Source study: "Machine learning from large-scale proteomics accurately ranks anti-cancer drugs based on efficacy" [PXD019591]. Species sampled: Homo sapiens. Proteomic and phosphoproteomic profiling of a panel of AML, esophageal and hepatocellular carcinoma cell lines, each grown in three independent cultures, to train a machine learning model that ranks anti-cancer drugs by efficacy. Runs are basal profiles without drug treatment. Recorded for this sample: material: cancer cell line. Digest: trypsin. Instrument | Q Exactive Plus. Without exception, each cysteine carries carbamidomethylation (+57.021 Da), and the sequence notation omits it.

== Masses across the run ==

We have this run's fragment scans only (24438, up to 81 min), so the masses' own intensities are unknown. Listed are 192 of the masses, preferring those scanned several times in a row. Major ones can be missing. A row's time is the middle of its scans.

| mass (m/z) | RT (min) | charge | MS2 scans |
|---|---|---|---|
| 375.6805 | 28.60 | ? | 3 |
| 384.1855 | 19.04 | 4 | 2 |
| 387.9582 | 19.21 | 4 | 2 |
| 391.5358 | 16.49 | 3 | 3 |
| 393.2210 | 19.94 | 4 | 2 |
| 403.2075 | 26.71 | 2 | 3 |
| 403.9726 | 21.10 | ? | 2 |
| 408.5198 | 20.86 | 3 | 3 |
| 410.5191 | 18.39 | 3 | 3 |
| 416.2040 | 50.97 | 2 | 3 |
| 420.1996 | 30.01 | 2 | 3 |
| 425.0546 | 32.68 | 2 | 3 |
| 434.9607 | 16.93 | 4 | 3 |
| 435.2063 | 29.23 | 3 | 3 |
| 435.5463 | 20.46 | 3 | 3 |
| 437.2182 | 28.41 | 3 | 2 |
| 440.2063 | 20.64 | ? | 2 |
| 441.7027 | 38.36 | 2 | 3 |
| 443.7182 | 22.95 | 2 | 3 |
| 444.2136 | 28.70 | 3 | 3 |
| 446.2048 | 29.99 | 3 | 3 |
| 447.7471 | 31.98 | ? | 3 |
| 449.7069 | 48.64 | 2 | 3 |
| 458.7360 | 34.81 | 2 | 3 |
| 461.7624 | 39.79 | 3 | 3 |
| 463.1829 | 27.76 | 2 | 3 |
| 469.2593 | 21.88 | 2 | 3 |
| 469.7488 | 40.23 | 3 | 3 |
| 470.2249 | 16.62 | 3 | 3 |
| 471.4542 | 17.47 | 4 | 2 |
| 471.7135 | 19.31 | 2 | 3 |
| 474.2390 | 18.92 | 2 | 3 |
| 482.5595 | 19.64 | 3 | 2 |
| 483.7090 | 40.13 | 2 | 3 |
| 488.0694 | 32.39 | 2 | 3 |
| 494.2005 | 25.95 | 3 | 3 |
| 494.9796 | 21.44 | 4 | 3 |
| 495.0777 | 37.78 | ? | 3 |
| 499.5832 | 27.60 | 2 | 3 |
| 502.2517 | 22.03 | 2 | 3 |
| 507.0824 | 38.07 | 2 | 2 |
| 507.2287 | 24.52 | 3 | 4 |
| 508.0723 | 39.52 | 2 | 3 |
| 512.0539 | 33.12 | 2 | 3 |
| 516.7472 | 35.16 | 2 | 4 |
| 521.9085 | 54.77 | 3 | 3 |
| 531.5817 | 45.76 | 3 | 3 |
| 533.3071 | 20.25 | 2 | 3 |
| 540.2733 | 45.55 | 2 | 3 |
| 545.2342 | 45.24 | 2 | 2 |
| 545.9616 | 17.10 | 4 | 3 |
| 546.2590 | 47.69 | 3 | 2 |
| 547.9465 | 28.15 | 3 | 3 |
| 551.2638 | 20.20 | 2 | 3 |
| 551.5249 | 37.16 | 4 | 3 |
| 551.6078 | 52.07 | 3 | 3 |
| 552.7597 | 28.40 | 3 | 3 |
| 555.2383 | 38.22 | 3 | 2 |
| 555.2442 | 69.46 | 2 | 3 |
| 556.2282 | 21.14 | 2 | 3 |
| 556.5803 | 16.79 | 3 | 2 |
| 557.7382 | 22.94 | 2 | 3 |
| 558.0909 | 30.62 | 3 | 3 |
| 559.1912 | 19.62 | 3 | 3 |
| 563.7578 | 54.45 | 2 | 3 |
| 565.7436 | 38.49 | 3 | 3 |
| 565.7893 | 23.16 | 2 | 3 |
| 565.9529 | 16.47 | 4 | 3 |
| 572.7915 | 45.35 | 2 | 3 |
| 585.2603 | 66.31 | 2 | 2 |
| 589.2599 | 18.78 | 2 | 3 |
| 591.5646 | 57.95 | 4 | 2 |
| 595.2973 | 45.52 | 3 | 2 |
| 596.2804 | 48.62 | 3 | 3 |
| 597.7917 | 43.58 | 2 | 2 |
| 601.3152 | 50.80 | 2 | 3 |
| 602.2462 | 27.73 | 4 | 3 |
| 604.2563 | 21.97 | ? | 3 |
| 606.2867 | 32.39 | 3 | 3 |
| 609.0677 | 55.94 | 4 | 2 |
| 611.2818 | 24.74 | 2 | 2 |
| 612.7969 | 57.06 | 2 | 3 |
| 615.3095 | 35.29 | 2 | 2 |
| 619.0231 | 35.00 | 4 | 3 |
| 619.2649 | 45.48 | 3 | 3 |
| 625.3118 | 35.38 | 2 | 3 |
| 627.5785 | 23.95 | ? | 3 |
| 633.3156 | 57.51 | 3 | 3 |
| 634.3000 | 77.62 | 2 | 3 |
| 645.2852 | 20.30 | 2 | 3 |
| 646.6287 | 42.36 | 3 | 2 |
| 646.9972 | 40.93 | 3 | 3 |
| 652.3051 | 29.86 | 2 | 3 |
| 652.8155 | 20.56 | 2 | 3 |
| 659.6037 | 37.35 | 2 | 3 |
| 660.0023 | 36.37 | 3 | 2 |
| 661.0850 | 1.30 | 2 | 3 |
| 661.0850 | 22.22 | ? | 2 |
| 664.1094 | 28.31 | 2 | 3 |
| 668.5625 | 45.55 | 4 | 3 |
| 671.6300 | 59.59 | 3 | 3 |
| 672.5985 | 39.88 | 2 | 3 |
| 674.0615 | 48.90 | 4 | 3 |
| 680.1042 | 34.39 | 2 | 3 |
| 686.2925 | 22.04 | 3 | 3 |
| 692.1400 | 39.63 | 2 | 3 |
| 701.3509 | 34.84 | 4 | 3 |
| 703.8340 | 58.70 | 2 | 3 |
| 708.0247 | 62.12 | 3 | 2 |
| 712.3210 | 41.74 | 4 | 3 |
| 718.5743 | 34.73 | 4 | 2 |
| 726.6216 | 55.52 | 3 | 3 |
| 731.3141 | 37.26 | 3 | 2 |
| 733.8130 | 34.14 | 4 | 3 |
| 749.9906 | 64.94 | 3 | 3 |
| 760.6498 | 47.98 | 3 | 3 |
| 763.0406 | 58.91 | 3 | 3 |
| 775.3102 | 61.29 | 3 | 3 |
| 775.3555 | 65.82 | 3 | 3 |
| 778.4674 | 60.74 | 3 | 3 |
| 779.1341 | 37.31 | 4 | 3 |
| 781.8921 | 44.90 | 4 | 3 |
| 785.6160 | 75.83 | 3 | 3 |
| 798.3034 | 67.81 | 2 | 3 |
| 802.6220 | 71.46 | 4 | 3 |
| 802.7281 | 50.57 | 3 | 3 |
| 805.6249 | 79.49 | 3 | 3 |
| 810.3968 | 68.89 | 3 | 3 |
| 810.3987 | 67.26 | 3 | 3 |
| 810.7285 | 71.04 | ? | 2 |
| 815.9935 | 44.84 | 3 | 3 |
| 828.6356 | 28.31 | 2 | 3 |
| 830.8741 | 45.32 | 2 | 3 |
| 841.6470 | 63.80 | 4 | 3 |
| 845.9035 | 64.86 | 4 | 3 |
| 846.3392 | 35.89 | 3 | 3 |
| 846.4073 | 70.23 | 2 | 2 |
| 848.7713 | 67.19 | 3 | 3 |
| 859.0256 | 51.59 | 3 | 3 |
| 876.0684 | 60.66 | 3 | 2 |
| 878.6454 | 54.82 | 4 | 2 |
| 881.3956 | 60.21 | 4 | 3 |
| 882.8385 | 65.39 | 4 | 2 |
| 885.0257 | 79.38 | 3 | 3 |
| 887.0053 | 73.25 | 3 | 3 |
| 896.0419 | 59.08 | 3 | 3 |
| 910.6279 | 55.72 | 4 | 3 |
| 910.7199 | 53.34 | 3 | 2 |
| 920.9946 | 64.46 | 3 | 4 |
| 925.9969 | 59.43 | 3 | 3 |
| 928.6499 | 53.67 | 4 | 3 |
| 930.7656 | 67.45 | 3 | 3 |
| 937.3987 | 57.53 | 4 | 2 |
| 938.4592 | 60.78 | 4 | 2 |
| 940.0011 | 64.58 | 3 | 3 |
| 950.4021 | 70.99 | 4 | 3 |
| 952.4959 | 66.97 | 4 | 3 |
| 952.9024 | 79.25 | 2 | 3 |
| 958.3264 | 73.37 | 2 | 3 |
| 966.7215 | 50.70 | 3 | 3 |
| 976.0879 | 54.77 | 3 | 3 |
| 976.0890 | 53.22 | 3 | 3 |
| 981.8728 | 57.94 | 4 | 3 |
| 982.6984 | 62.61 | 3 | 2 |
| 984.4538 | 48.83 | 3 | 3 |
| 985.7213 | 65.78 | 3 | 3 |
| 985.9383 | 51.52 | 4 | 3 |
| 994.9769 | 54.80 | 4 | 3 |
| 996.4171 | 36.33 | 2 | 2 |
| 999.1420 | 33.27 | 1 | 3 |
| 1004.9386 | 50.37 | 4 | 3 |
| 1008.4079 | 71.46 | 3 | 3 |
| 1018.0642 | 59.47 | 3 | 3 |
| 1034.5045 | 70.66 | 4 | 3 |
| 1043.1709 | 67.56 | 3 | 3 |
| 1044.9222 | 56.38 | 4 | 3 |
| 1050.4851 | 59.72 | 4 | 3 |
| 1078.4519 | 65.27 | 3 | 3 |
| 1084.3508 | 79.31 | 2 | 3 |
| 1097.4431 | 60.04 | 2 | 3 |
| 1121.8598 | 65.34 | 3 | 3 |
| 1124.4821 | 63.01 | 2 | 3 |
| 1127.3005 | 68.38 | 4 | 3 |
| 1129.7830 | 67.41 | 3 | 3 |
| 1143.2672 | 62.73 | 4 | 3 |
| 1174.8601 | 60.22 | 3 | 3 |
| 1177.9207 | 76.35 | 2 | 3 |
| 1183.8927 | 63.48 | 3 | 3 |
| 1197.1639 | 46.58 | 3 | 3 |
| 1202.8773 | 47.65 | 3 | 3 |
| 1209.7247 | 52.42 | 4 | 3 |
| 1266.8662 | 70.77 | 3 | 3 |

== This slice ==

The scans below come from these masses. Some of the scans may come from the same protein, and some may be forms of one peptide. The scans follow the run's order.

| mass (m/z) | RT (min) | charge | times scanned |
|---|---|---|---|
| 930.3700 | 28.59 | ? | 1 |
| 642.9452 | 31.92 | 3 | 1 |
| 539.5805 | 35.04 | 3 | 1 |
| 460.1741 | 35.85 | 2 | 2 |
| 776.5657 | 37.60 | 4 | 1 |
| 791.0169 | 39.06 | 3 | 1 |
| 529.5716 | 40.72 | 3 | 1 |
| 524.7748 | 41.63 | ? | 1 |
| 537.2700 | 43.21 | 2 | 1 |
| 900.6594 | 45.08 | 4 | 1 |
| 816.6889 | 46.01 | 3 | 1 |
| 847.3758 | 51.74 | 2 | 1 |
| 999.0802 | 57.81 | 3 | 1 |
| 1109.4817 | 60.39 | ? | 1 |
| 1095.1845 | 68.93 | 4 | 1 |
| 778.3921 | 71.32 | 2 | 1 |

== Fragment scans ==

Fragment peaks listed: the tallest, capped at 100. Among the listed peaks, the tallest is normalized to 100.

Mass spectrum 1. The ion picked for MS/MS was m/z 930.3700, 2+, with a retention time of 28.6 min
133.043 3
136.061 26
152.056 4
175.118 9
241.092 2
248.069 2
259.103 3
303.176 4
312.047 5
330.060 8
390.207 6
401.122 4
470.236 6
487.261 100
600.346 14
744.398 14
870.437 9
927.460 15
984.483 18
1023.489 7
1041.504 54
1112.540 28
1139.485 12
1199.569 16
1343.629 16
Peak annotations:
- 175.118: y1
- 303.176: y2
- 390.207: y3
- 487.261: y4
- 600.346: y5
- 744.398: y7
- 1139.485: y12
- 259.103: b4
- 470.236: y4-NH3
- 870.437: y9-H3PO4
- 927.460: y10-H3PO4
- 984.483: y11-H3PO4
- 1041.504: y12-H3PO4
- 1112.540: y13-H3PO4
- 1199.569: y14-H3PO4
- 1343.629: y16-H3PO4
- 241.092: b4-H2O
- 401.122: b5-H2O
- 248.069: int SC
- 133.043: immonium C(cam)
ID: GGGSCSGSAGGGGS[Phospho]GSLPSQR
Confidence in the match: strong

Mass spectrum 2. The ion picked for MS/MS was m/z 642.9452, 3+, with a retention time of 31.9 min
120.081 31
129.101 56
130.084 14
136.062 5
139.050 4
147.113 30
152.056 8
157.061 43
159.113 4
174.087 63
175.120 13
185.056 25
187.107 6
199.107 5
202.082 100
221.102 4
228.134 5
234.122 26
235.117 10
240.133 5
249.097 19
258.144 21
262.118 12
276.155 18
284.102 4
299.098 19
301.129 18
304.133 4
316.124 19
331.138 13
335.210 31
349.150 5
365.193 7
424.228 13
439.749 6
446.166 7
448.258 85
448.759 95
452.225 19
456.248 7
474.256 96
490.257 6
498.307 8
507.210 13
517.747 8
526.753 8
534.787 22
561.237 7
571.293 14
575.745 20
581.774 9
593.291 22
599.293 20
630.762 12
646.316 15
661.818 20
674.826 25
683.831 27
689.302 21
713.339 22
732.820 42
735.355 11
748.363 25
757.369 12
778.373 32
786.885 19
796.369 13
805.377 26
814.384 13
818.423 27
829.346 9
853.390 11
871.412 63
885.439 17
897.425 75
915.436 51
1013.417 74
Peak annotations:
- 147.113: y1
- 276.155: y2
- 474.256: y4
- 1013.417: y9
- 507.210: y9++
- 575.745: y10++
- 689.302: y12++
- 732.820: y13++
- 202.082: b2
- 316.124: b3
- 129.101: y1-H2O
- 130.084: y1-NH3
- 258.144: y2-H2O
- 456.248: y4-H2O
- 915.436: y9-H3PO4
- 526.753: y10-H3PO4++
- 630.762: y11-H2O++
- 683.831: y13-H3PO4++
- 757.369: y14-H3PO4++
- 814.384: y15-H3PO4++
- 185.056: b2-NH3
- 299.098: b3-NH3
- 446.166: b4-NH3
- 174.087: a2
- 159.113: int SV-CO
- 187.107: int SV
- 199.107: int PT
- 228.134: int VQ
- 234.122: int NF-CO
- 235.117: int HP
- 262.118: int NF
- 331.138: int SNF-H2O
- 349.150: int SNF
- 365.193: int VQH
- 452.225: int SVQH
- 120.081: immonium F
ID: NSNFSVQHPSSTS[Phospho]PTEK
Confidence in the match: weak
Also possible: NSNFSVQHPSS[Phospho]TSPTEK (very weak); NSNFSVQHPSST[Phospho]SPTEK (very weak)

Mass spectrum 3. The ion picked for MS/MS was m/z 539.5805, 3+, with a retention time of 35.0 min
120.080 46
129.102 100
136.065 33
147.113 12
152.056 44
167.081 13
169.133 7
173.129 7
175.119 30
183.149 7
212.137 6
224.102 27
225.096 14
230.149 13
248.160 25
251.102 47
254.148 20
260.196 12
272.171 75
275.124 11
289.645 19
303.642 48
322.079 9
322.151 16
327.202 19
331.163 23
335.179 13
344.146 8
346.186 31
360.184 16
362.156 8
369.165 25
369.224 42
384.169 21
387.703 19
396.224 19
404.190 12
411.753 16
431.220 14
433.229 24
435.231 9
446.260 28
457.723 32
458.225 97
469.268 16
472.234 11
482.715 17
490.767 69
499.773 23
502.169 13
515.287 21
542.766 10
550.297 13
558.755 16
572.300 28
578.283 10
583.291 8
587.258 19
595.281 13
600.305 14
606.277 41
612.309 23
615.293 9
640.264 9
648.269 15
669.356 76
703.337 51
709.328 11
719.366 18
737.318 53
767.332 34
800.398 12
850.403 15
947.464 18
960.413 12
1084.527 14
Peak annotations:
- 248.160: y2
- 446.260: y4
- 767.332: y7
- 384.169: y7++
- 435.231: b4
- 572.300: b5
- 719.366: b6
- 360.184: b6++
- 850.403: b7
- 947.464: b8
- 230.149: y2-H2O
- 515.287: y5-H3PO4
- 669.356: y7-H3PO4
- 335.179: y7-H3PO4++
- 800.398: y8-H3PO4
- 1084.527: y10-H3PO4
- 542.766: y10-H3PO4++
- 703.337: y13-H3PO4++
- 183.149: a2
- 322.079: int PGS[Phospho]
- 322.151: int PSH
- 327.202: int PTK
- 344.146: int SHH-H2O
- 362.156: int SHH
- 606.277: int PSHHF
- 737.318: int PSHHFM
- 120.080: immonium F
ID: IPSHHFMPGS[Phospho]PTKT
Confidence in the match: very strong

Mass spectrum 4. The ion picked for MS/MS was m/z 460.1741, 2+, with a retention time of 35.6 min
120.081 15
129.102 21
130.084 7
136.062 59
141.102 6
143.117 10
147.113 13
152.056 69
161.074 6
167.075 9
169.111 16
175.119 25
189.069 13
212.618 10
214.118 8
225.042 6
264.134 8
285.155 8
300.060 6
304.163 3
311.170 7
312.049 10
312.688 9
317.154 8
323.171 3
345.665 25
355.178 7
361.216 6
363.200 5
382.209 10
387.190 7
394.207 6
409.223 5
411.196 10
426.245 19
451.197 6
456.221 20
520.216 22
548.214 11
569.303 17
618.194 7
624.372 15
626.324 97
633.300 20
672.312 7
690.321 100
Peak annotations:
- 175.119: y1
- 304.163: y2
- 451.197: y3
- 618.194: y4
- 189.069: b2
- 520.216: y4-H3PO4
- 633.300: y5-H3PO4
- 317.154: y5-H3PO4++
- 690.321: y6-H3PO4
- 345.665: y6-H3PO4++
- 161.074: a2
ID: MGLS[Phospho]M[Oxidation]ER
Confidence in the match: very strong

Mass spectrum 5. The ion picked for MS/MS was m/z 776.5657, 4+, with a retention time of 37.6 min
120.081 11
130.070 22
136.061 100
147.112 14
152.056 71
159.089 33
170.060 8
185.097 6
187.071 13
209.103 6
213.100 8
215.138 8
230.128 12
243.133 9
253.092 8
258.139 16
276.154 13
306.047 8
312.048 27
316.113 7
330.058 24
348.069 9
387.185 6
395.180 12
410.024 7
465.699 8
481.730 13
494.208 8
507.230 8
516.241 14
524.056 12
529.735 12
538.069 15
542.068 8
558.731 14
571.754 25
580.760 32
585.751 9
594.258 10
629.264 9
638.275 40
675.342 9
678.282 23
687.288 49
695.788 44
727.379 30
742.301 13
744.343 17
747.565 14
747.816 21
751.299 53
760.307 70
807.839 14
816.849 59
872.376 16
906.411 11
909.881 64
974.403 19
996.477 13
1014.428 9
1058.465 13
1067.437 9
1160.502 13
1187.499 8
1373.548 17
Peak annotations:
- 147.112: y1
- 276.154: y2
- 675.342: y5
- 481.730: y8++
- 395.180: b3
- 1058.465: b9
- 529.735: b9++
- 1187.499: b10
- 594.258: b10++
- 687.288: b12++
- 130.070: y2-NH3++
- 387.185: y3-H2O
- 516.241: y9-H3PO4++
- 1160.502: y10-H3PO4
- 580.760: y10-H3PO4++
- 638.275: y11-H3PO4++
- 695.788: y12-H3PO4++
- 760.307: y13-H3PO4++
- 816.849: y14-H3PO4++
- 909.881: y16-H3PO4++
- 974.403: y17-H3PO4++
- 1067.437: y19-H3PO4++
- 585.751: b10-NH3++
- 678.282: b12-H2O++
- 230.128: a2
- 187.071: int GE
- 209.103: int AH
- 215.138: int EI-CO
- 243.133: int EI
- 253.092: int HD
- 316.113: int GEE
- 120.081: immonium F
- 159.089: immonium W
ID: WAHDKFSGEEGEIEDDES[Phospho]GTENREEK
Confidence in the match: strong
Also possible: WAHDKFSGEEGEIEDDESGT[Phospho]ENREEK (very weak)

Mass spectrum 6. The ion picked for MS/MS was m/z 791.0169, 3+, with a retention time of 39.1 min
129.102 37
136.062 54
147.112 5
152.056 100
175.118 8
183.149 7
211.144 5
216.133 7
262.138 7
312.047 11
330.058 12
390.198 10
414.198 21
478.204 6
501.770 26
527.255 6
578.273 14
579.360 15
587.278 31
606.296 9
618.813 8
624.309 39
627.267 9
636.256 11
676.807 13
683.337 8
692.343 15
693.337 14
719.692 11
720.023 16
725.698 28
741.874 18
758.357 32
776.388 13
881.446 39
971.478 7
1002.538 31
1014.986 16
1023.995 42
Peak annotations:
- 147.112: y1
- 262.138: y2
- 390.198: y3
- 527.255: y4
- 624.309: y5
- 216.133: b2
- 129.102: y1-H2O
- 606.296: y5-H2O
- 1002.538: y9-H3PO4
- 501.770: y9-H3PO4++
- 881.446: y15-H3PO4++
- 414.198: b4-H3PO4
- 587.278: b10-H3PO4++
- 627.267: b10-H2O++
- 692.343: b12-H3PO4++
- 741.874: b13-H3PO4++
- 758.357: prec-H3PO4+++
- 183.149: int PL-CO
- 211.144: int PL
- 478.204: int PHQD
ID: KSES[Phospho]PFRETEPLVS[Phospho]PHQDK
Confidence in the match: strong

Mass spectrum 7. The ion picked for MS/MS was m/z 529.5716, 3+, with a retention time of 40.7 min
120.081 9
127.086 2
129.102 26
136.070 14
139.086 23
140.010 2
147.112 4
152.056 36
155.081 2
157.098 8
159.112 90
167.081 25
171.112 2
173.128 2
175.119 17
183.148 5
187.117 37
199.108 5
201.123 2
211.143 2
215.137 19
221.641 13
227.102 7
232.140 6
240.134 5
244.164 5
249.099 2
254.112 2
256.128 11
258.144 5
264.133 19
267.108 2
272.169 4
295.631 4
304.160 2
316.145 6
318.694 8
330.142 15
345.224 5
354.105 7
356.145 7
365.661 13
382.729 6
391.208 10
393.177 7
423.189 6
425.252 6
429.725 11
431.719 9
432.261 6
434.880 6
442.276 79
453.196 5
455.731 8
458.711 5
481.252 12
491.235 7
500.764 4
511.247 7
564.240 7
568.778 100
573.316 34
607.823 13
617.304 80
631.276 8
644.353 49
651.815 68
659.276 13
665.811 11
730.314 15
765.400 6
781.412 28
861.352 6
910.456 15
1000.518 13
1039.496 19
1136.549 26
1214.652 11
Peak annotations:
- 175.119: y1
- 232.140: y2
- 345.224: y3
- 442.276: y4
- 221.641: y4++
- 573.316: y5
- 644.353: y6
- 781.412: y7
- 391.208: y7++
- 910.456: y8
- 455.731: y8++
- 1039.496: y9
- 1136.549: y10
- 568.778: y10++
- 617.304: y11++
- 354.105: b3
- 425.252: y4-NH3
- 511.247: y9-H2O++
- 651.815: y12-H3PO4++
- 256.128: b3-H3PO4
- 423.189: b8-H3PO4++
- 458.711: b9-H3PO4++
- 159.112: a2
- 171.112: int IG
- 183.148: int PI-CO
- 199.108: int PE-CO
- 211.143: int PI
- 227.102: int PE
- 249.099: int EH-H2O
- 267.108: int EH
- 356.145: int PEE
- 453.196: int PPEE
- 564.240: int PEEHA
ID: SVS[Phospho]PPEEHAMPIGR
Confidence in the match: strong

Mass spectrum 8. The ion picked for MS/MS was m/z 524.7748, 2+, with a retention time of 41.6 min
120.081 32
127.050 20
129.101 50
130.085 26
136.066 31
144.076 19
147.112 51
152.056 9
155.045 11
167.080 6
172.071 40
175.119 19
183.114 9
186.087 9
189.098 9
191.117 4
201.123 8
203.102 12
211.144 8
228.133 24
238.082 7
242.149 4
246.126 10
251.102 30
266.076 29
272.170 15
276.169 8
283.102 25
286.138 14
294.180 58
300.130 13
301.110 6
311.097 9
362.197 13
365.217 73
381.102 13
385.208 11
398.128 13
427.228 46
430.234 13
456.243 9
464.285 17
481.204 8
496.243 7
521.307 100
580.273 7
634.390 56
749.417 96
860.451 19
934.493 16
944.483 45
Peak annotations:
- 147.112: y1
- 294.180: y2
- 365.217: y3
- 464.285: y4
- 521.307: y5
- 634.390: y6
- 749.417: y7
- 934.493: y9
- 172.071: b2
- 300.130: b3
- 129.101: y1-H2O
- 130.085: y1-NH3
- 276.169: y2-H2O
- 860.451: y8-NH3
- 430.234: y8-H2O++
- 155.045: b2-NH3
- 283.102: b3-NH3
- 398.128: b4-NH3
- 144.076: a2
- 186.087: int GQ
- 228.133: int GVA
- 286.138: int DLG
- 385.208: int DLGV
- 120.081: immonium F
ID: NGQDLGVAFK
Confidence in the match: very strong

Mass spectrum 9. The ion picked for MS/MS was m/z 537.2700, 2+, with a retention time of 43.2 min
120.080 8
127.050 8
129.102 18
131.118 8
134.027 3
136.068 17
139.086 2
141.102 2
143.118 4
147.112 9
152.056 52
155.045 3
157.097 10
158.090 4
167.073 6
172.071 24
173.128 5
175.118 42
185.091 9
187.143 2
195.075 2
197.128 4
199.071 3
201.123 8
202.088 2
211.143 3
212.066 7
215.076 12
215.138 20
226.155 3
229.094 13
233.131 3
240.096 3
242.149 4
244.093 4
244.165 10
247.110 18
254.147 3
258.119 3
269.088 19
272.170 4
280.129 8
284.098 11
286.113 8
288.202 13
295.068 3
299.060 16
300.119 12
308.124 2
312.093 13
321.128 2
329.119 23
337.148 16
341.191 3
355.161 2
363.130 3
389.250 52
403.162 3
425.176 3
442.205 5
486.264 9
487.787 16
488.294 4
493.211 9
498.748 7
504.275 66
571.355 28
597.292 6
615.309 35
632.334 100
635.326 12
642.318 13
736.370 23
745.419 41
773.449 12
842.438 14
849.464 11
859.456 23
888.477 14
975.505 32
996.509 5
Peak annotations:
- 175.118: y1
- 288.202: y2
- 389.250: y3
- 504.275: y4
- 632.334: y5
- 745.419: y6
- 859.456: y7
- 215.076: b2
- 329.119: b3
- 442.205: b4
- 158.090: y1-NH3
- 486.264: y4-H2O
- 615.309: y5-NH3
- 842.438: y7-NH3
- 312.093: b3-NH3
- 425.176: b4-NH3
- 187.143: int TL-CO
- 197.128: int TL-H2O
- 215.138: int TL
- 229.094: int NN
- 242.149: int LQ
- 244.093: int QD
ID: [Carbamyl]-GNNLQDTLR
Confidence in the match: strong

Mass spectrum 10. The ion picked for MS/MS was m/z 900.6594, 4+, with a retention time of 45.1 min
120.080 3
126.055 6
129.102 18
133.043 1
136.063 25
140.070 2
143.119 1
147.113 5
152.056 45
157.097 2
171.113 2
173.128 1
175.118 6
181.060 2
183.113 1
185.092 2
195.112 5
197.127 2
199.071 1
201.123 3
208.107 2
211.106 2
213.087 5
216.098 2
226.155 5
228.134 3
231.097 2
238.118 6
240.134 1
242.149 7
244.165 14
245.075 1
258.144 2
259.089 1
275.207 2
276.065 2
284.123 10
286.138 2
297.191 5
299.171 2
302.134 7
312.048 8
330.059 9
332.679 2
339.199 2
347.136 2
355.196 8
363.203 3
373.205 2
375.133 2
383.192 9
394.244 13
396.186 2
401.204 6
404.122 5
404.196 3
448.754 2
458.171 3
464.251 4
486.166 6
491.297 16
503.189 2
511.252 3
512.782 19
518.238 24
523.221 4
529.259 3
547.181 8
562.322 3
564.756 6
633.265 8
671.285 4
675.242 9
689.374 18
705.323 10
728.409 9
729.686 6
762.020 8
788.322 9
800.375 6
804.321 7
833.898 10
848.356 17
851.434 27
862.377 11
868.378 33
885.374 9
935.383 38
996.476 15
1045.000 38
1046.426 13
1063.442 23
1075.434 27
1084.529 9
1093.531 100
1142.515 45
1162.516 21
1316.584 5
Peak annotations:
- 147.113: y1
- 244.165: y2
- 404.196: y3
- 518.238: y5
- 633.265: y6
- 848.356: y8
- 935.383: y9
- 1063.442: y10
- 1162.516: y11
- 1142.515: y22++
- 762.020: y22+++
- 231.097: b2
- 302.134: b3
- 401.204: b4
- 529.259: b5
- 804.321: b7
- 1075.434: b10
- 1316.584: b12
- 129.102: y1-H2O
- 226.155: y2-H2O
- 1046.426: y10-NH3
- 523.221: y10-H2O++
- 996.476: y20-H3PO4++
- 1045.000: y21-H3PO4++
- 1093.531: y22-H3PO4++
- 213.087: b2-H2O
- 284.123: b3-H2O
- 383.192: b4-H2O
- 511.252: b5-H2O
- 671.285: b6-H2O
- 885.374: b8-H2O
- 373.205: a4
- 143.119: int AV-CO
- 157.097: int VG
- 171.113: int AV
- 195.112: int PP
- 216.098: int QS
- 228.134: int VQ
- 242.149: int LQ
- 276.065: int CD
- 286.138: int GDL
- 297.191: int PAK
- 299.171: int AVQ
- 363.203: int PPPA
- 375.133: int CDV
- 394.244: int PPAK
- 404.122: int QCD
- 491.297: int PPPAK
- 503.189: int VQCD
- 133.043: immonium C(cam)
ID: ETAVQCDVGDLQPPPAKPAS[Phospho]PAQVQSSQDGGCPK
Confidence in the match: very strong

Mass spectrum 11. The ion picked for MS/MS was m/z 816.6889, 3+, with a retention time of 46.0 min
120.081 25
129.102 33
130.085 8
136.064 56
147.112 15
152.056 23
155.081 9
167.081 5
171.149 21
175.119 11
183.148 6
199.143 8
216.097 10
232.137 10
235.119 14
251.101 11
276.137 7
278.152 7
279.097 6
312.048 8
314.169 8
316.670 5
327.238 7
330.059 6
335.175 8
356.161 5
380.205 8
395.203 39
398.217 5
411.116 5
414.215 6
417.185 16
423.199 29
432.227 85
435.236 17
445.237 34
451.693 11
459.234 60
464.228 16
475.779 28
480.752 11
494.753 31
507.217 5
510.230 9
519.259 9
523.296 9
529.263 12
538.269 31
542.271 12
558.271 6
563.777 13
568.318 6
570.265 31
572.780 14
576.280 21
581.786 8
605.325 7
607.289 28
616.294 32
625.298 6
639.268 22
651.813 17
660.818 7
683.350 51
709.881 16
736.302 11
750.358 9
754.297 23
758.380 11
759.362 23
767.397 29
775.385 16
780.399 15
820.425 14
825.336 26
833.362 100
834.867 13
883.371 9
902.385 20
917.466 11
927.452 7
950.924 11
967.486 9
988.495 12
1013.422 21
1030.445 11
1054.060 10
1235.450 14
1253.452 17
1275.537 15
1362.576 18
Peak annotations:
- 147.112: y1
- 278.152: y2
- 335.175: y3
- 432.227: y4
- 519.259: y5
- 576.280: y6
- 736.302: y7
- 833.362: y8
- 417.185: y8++
- 1013.422: y19++
- 423.199: b4
- 570.265: b5
- 683.350: b6
- 780.399: b7
- 917.466: b8
- 459.234: b8++
- 988.495: b9
- 494.753: b9++
- 538.269: b10++
- 581.786: b11++
- 625.298: b12++
- 660.818: b13++
- 129.102: y1-H2O
- 130.085: y1-NH3
- 414.215: y4-H2O
- 558.271: y6-H2O
- 902.385: y9-H3PO4
- 451.693: y9-H3PO4++
- 1030.445: y10-H3PO4
- 1275.537: y13-H3PO4
- 1362.576: y14-H3PO4
- 529.263: b10-H2O++
- 572.780: b11-H2O++
- 616.294: b12-H2O++
- 651.813: b13-H2O++
- 759.362: b15-H3PO4++
- 395.203: a4
- 542.271: a5
- 155.081: int PG
- 235.119: int PH
- 398.217: int LHF
- 120.081: immonium F
ID: DGLHFLPHASSSAQS[Phospho]PCGSPGMK
Confidence in the match: very strong

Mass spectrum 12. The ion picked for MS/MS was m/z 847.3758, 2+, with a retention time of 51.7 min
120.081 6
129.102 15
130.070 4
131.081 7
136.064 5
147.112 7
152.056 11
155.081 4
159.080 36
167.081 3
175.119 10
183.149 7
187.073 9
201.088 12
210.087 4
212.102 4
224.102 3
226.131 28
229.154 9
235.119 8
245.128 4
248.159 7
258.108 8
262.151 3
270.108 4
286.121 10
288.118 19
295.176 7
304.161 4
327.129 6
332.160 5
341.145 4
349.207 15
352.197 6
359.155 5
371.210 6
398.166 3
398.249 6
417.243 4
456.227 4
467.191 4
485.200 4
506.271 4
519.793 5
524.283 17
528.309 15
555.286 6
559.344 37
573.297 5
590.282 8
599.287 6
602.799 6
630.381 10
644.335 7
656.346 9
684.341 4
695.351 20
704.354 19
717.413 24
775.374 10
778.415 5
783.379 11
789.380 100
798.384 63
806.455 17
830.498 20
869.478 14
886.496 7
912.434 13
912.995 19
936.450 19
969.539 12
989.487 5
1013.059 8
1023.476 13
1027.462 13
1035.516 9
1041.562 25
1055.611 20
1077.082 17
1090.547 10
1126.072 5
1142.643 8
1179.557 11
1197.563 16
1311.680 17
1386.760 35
Peak annotations:
- 175.119: y1
- 304.161: y2
- 417.243: y3
- 286.121: b3
- 456.227: b5
- 684.341: b7
- 1023.476: b10
- 573.297: y5-H3PO4
- 644.335: y6-H3PO4
- 775.374: y7-H3PO4
- 912.434: y8-H3PO4
- 1027.462: y9-H3PO4
- 1197.563: y11-H3PO4
- 599.287: y11-H3PO4++
- 704.354: y13-H3PO4++
- 656.346: a7
- 798.384: prec-H3PO4++
ID: MGPLGLDHMAS[Phospho]SIER
Confidence in the match: weak
Also possible: MGPLGLDHMASS[Phospho]IER (weak)

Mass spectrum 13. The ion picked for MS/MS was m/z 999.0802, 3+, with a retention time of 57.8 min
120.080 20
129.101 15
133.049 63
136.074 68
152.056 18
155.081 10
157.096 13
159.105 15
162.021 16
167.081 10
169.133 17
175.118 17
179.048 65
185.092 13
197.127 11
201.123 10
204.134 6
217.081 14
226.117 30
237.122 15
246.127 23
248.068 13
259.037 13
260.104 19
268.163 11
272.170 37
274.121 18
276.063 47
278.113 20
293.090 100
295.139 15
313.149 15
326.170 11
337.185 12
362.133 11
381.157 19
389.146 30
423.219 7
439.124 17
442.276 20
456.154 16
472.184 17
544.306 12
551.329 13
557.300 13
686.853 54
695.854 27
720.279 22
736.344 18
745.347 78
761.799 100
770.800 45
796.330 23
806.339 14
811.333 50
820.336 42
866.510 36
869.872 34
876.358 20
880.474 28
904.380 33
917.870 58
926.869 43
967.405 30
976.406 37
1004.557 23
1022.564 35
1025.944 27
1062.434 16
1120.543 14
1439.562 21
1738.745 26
Peak annotations:
- 179.048: y1
- 293.090: y2
- 456.154: y3
- 185.092: b2
- 313.149: b3
- 876.358: b15++
- 926.869: b16++
- 976.406: b17++
- 1025.944: b18++
- 276.063: y2-NH3
- 439.124: y3-NH3
- 167.081: b2-H2O
- 295.139: b3-H2O
- 917.870: b16-H2O++
- 967.405: b17-H2O++
- 157.096: a2
- 326.170: int PVE
- 389.146: int CLD
- 423.219: int PPVE
- 120.080: immonium F
- 136.074: immonium Y
ID: SPQPPVEEEDEHFDDTVVCLDTYNC
Confidence in the match: strong

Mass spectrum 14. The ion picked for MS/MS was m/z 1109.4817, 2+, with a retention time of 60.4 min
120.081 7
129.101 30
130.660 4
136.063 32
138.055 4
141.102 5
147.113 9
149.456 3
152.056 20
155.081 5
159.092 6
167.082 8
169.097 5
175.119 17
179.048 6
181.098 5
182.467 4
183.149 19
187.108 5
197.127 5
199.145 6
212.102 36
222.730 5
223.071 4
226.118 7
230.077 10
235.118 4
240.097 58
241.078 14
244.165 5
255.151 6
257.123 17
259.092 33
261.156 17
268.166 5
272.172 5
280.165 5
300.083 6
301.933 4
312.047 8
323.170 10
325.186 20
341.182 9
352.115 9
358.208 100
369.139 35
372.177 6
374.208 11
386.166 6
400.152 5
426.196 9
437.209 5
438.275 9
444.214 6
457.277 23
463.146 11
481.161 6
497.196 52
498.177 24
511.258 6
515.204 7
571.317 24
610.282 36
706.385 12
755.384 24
Peak annotations:
- 147.113: y1
- 261.156: y2
- 358.208: y3
- 457.277: y4
- 257.123: b2
- 386.166: b3
- 515.204: b4
- 129.101: y1-H2O
- 341.182: y3-NH3
- 240.097: b2-NH3
- 369.139: b3-NH3
- 497.196: b4-H2O
- 498.177: b4-NH3
- 610.282: b5-H2O
- 197.127: int VP
- 212.102: int PN
- 259.092: int EE
- 372.177: int EEL
- 374.208: int PIY
- 426.196: int DVPN
- 120.081: immonium F
ID: QQEELPIYS[Phospho]SDFEDVPNK
Confidence in the match: weak
Also possible: QQEELPIYSS[Phospho]DFEDVPNK (very weak); QQEELPIY[Phospho]SSDFEDVPNK (very weak)

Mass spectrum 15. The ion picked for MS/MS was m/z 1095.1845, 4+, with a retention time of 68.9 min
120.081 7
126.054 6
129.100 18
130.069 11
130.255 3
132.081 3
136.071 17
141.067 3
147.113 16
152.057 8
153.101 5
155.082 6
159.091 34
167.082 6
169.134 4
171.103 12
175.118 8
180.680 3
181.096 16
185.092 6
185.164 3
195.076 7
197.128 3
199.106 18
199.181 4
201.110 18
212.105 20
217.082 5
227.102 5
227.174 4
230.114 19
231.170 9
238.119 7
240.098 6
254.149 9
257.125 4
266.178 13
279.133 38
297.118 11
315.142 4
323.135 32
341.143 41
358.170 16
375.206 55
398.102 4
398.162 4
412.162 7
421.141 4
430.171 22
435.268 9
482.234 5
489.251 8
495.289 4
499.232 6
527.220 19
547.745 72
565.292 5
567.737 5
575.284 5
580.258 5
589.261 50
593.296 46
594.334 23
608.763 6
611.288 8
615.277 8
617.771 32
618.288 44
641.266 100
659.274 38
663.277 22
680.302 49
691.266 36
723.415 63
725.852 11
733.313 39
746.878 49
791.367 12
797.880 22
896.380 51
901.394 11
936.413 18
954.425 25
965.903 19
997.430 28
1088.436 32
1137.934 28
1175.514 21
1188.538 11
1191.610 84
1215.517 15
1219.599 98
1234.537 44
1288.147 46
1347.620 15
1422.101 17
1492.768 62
Peak annotations:
- 147.113: y1
- 375.206: y3
- 489.251: y4
- 618.288: y5
- 733.313: y6
- 896.380: y7
- 997.430: y8
- 547.745: y9++
- 230.114: b2
- 358.170: b3
- 659.274: b5
- 954.425: b8
- 129.100: y1-H2O
- 589.261: y10-H3PO4++
- 1234.537: y11-H3PO4
- 617.771: y11-H3PO4++
- 1347.620: y12-H3PO4
- 212.105: b2-H2O
- 341.143: b3-NH3
- 527.220: b4-NH3
- 641.266: b5-H2O
- 936.413: b8-H2O
- 430.171: int QWD
- 159.091: immonium W
ID: QTQWDPPTWES[Phospho]PGDDASLEHEAEMDLGT[Phospho]PTYDENPMK
Confidence in the match: moderate
Also possible: QTQWDPPTWESPGDDAS[Phospho]LEHEAEMDLGT[Phospho]PTYDENPMK (very weak)

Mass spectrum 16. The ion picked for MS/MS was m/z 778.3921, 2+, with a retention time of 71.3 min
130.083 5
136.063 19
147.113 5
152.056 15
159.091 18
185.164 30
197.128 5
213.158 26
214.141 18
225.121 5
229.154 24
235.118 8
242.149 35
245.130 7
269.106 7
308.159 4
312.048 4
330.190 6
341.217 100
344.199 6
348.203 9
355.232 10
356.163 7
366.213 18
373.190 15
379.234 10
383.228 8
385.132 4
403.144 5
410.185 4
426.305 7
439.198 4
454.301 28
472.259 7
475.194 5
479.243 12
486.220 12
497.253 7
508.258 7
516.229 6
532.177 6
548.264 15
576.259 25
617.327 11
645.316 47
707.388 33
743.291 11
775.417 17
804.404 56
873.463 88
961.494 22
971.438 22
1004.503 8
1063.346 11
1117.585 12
Peak annotations:
- 229.154: y2
- 366.213: y3
- 497.253: y4
- 707.388: y6
- 971.438: y8
- 486.220: y8++
- 213.158: b2
- 341.217: b3
- 454.301: b4
- 348.203: y3-H2O
- 479.243: y4-H2O
- 873.463: y8-H3PO4
- 1004.503: y9-H3PO4
- 1117.585: y10-H3PO4
- 185.164: a2
- 426.305: a4
- 235.118: int HP
- 242.149: int IQ
- 245.130: int LM
- 269.106: int MH
- 355.232: int IQL
- 373.190: int QLM
- 475.194: int PS[Phospho]PI
- 743.291: int PS[Phospho]PIMH
ID: VIQLMPS[Phospho]PIMHPL
Confidence in the match: very strong

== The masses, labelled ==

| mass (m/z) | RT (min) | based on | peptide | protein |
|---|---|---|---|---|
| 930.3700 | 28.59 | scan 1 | GGGSCSGSAGGGGS[Phospho]GSLPSQR | CASC3 |
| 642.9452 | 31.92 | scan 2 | NSNFSVQHPSSTS[Phospho]PTEK (site uncertain) | ERCC6 |
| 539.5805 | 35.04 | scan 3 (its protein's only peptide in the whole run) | IPSHHFMPGS[Phospho]PTKT | MSL2 (rests on one peptide) |
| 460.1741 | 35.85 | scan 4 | MGLS[Phospho]M[Oxidation]ER | HNRNPM |
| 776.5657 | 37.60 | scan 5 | WAHDKFSGEEGEIEDDES[Phospho]GTENREEK (site uncertain) | THRAP3 |
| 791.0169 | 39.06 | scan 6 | KSES[Phospho]PFRETEPLVS[Phospho]PHQDK | SETD2 |
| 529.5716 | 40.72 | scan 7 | SVS[Phospho]PPEEHAMPIGR | ETV6 |
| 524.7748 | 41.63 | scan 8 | NGQDLGVAFK | HNRNPU |
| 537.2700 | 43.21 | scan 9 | [Carbamyl]-GNNLQDTLR | MTOR |
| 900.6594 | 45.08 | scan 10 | ETAVQCDVGDLQPPPAKPAS[Phospho]PAQVQSSQDGGCPK | REXO1 |
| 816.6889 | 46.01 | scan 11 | DGLHFLPHASSSAQS[Phospho]PCGSPGMK | CCDC88A |
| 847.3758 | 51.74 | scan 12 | MGPLGLDHMAS[Phospho]SIER (site uncertain) | HNRNPM |
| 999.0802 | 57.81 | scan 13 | SPQPPVEEEDEHFDDTVVCLDTYNC | HNRNPU |
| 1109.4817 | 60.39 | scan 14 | QQEELPIYS[Phospho]SDFEDVPNK (site uncertain) | SETD2 |
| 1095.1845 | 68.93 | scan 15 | QTQWDPPTWES[Phospho]PGDDASLEHEAEMDLGT[Phospho]PTYDENPMK (site uncertain) | SETD2 |
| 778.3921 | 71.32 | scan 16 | VIQLMPS[Phospho]PIMHPL | ETV6 |

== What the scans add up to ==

- Scans 4 and 12: 2 peptides of Heterogeneous nuclear ribonucleoprotein M (HNRNPM, P52272). These scans cover residues 457-471 and 525-531 of its 730 residues.
- Scans 6, 14 and 15: 3 peptides of Histone-lysine N-methyltransferase SETD2 (SETD2, Q9BYW2). These scans cover residues 741-759, 1198-1215 and 2414-2450 of its 2564 residues.
- Scans 7 and 16: 2 peptides of Transcription factor ETV6 (ETV6, P41212). These scans cover residues 265-277 and 321-334 of its 452 residues.
- Scans 8 and 13: 2 peptides of Heterogeneous nuclear ribonucleoprotein U (HNRNPU, Q00839). These scans cover residues 271-295 and 424-433 of its 825 residues.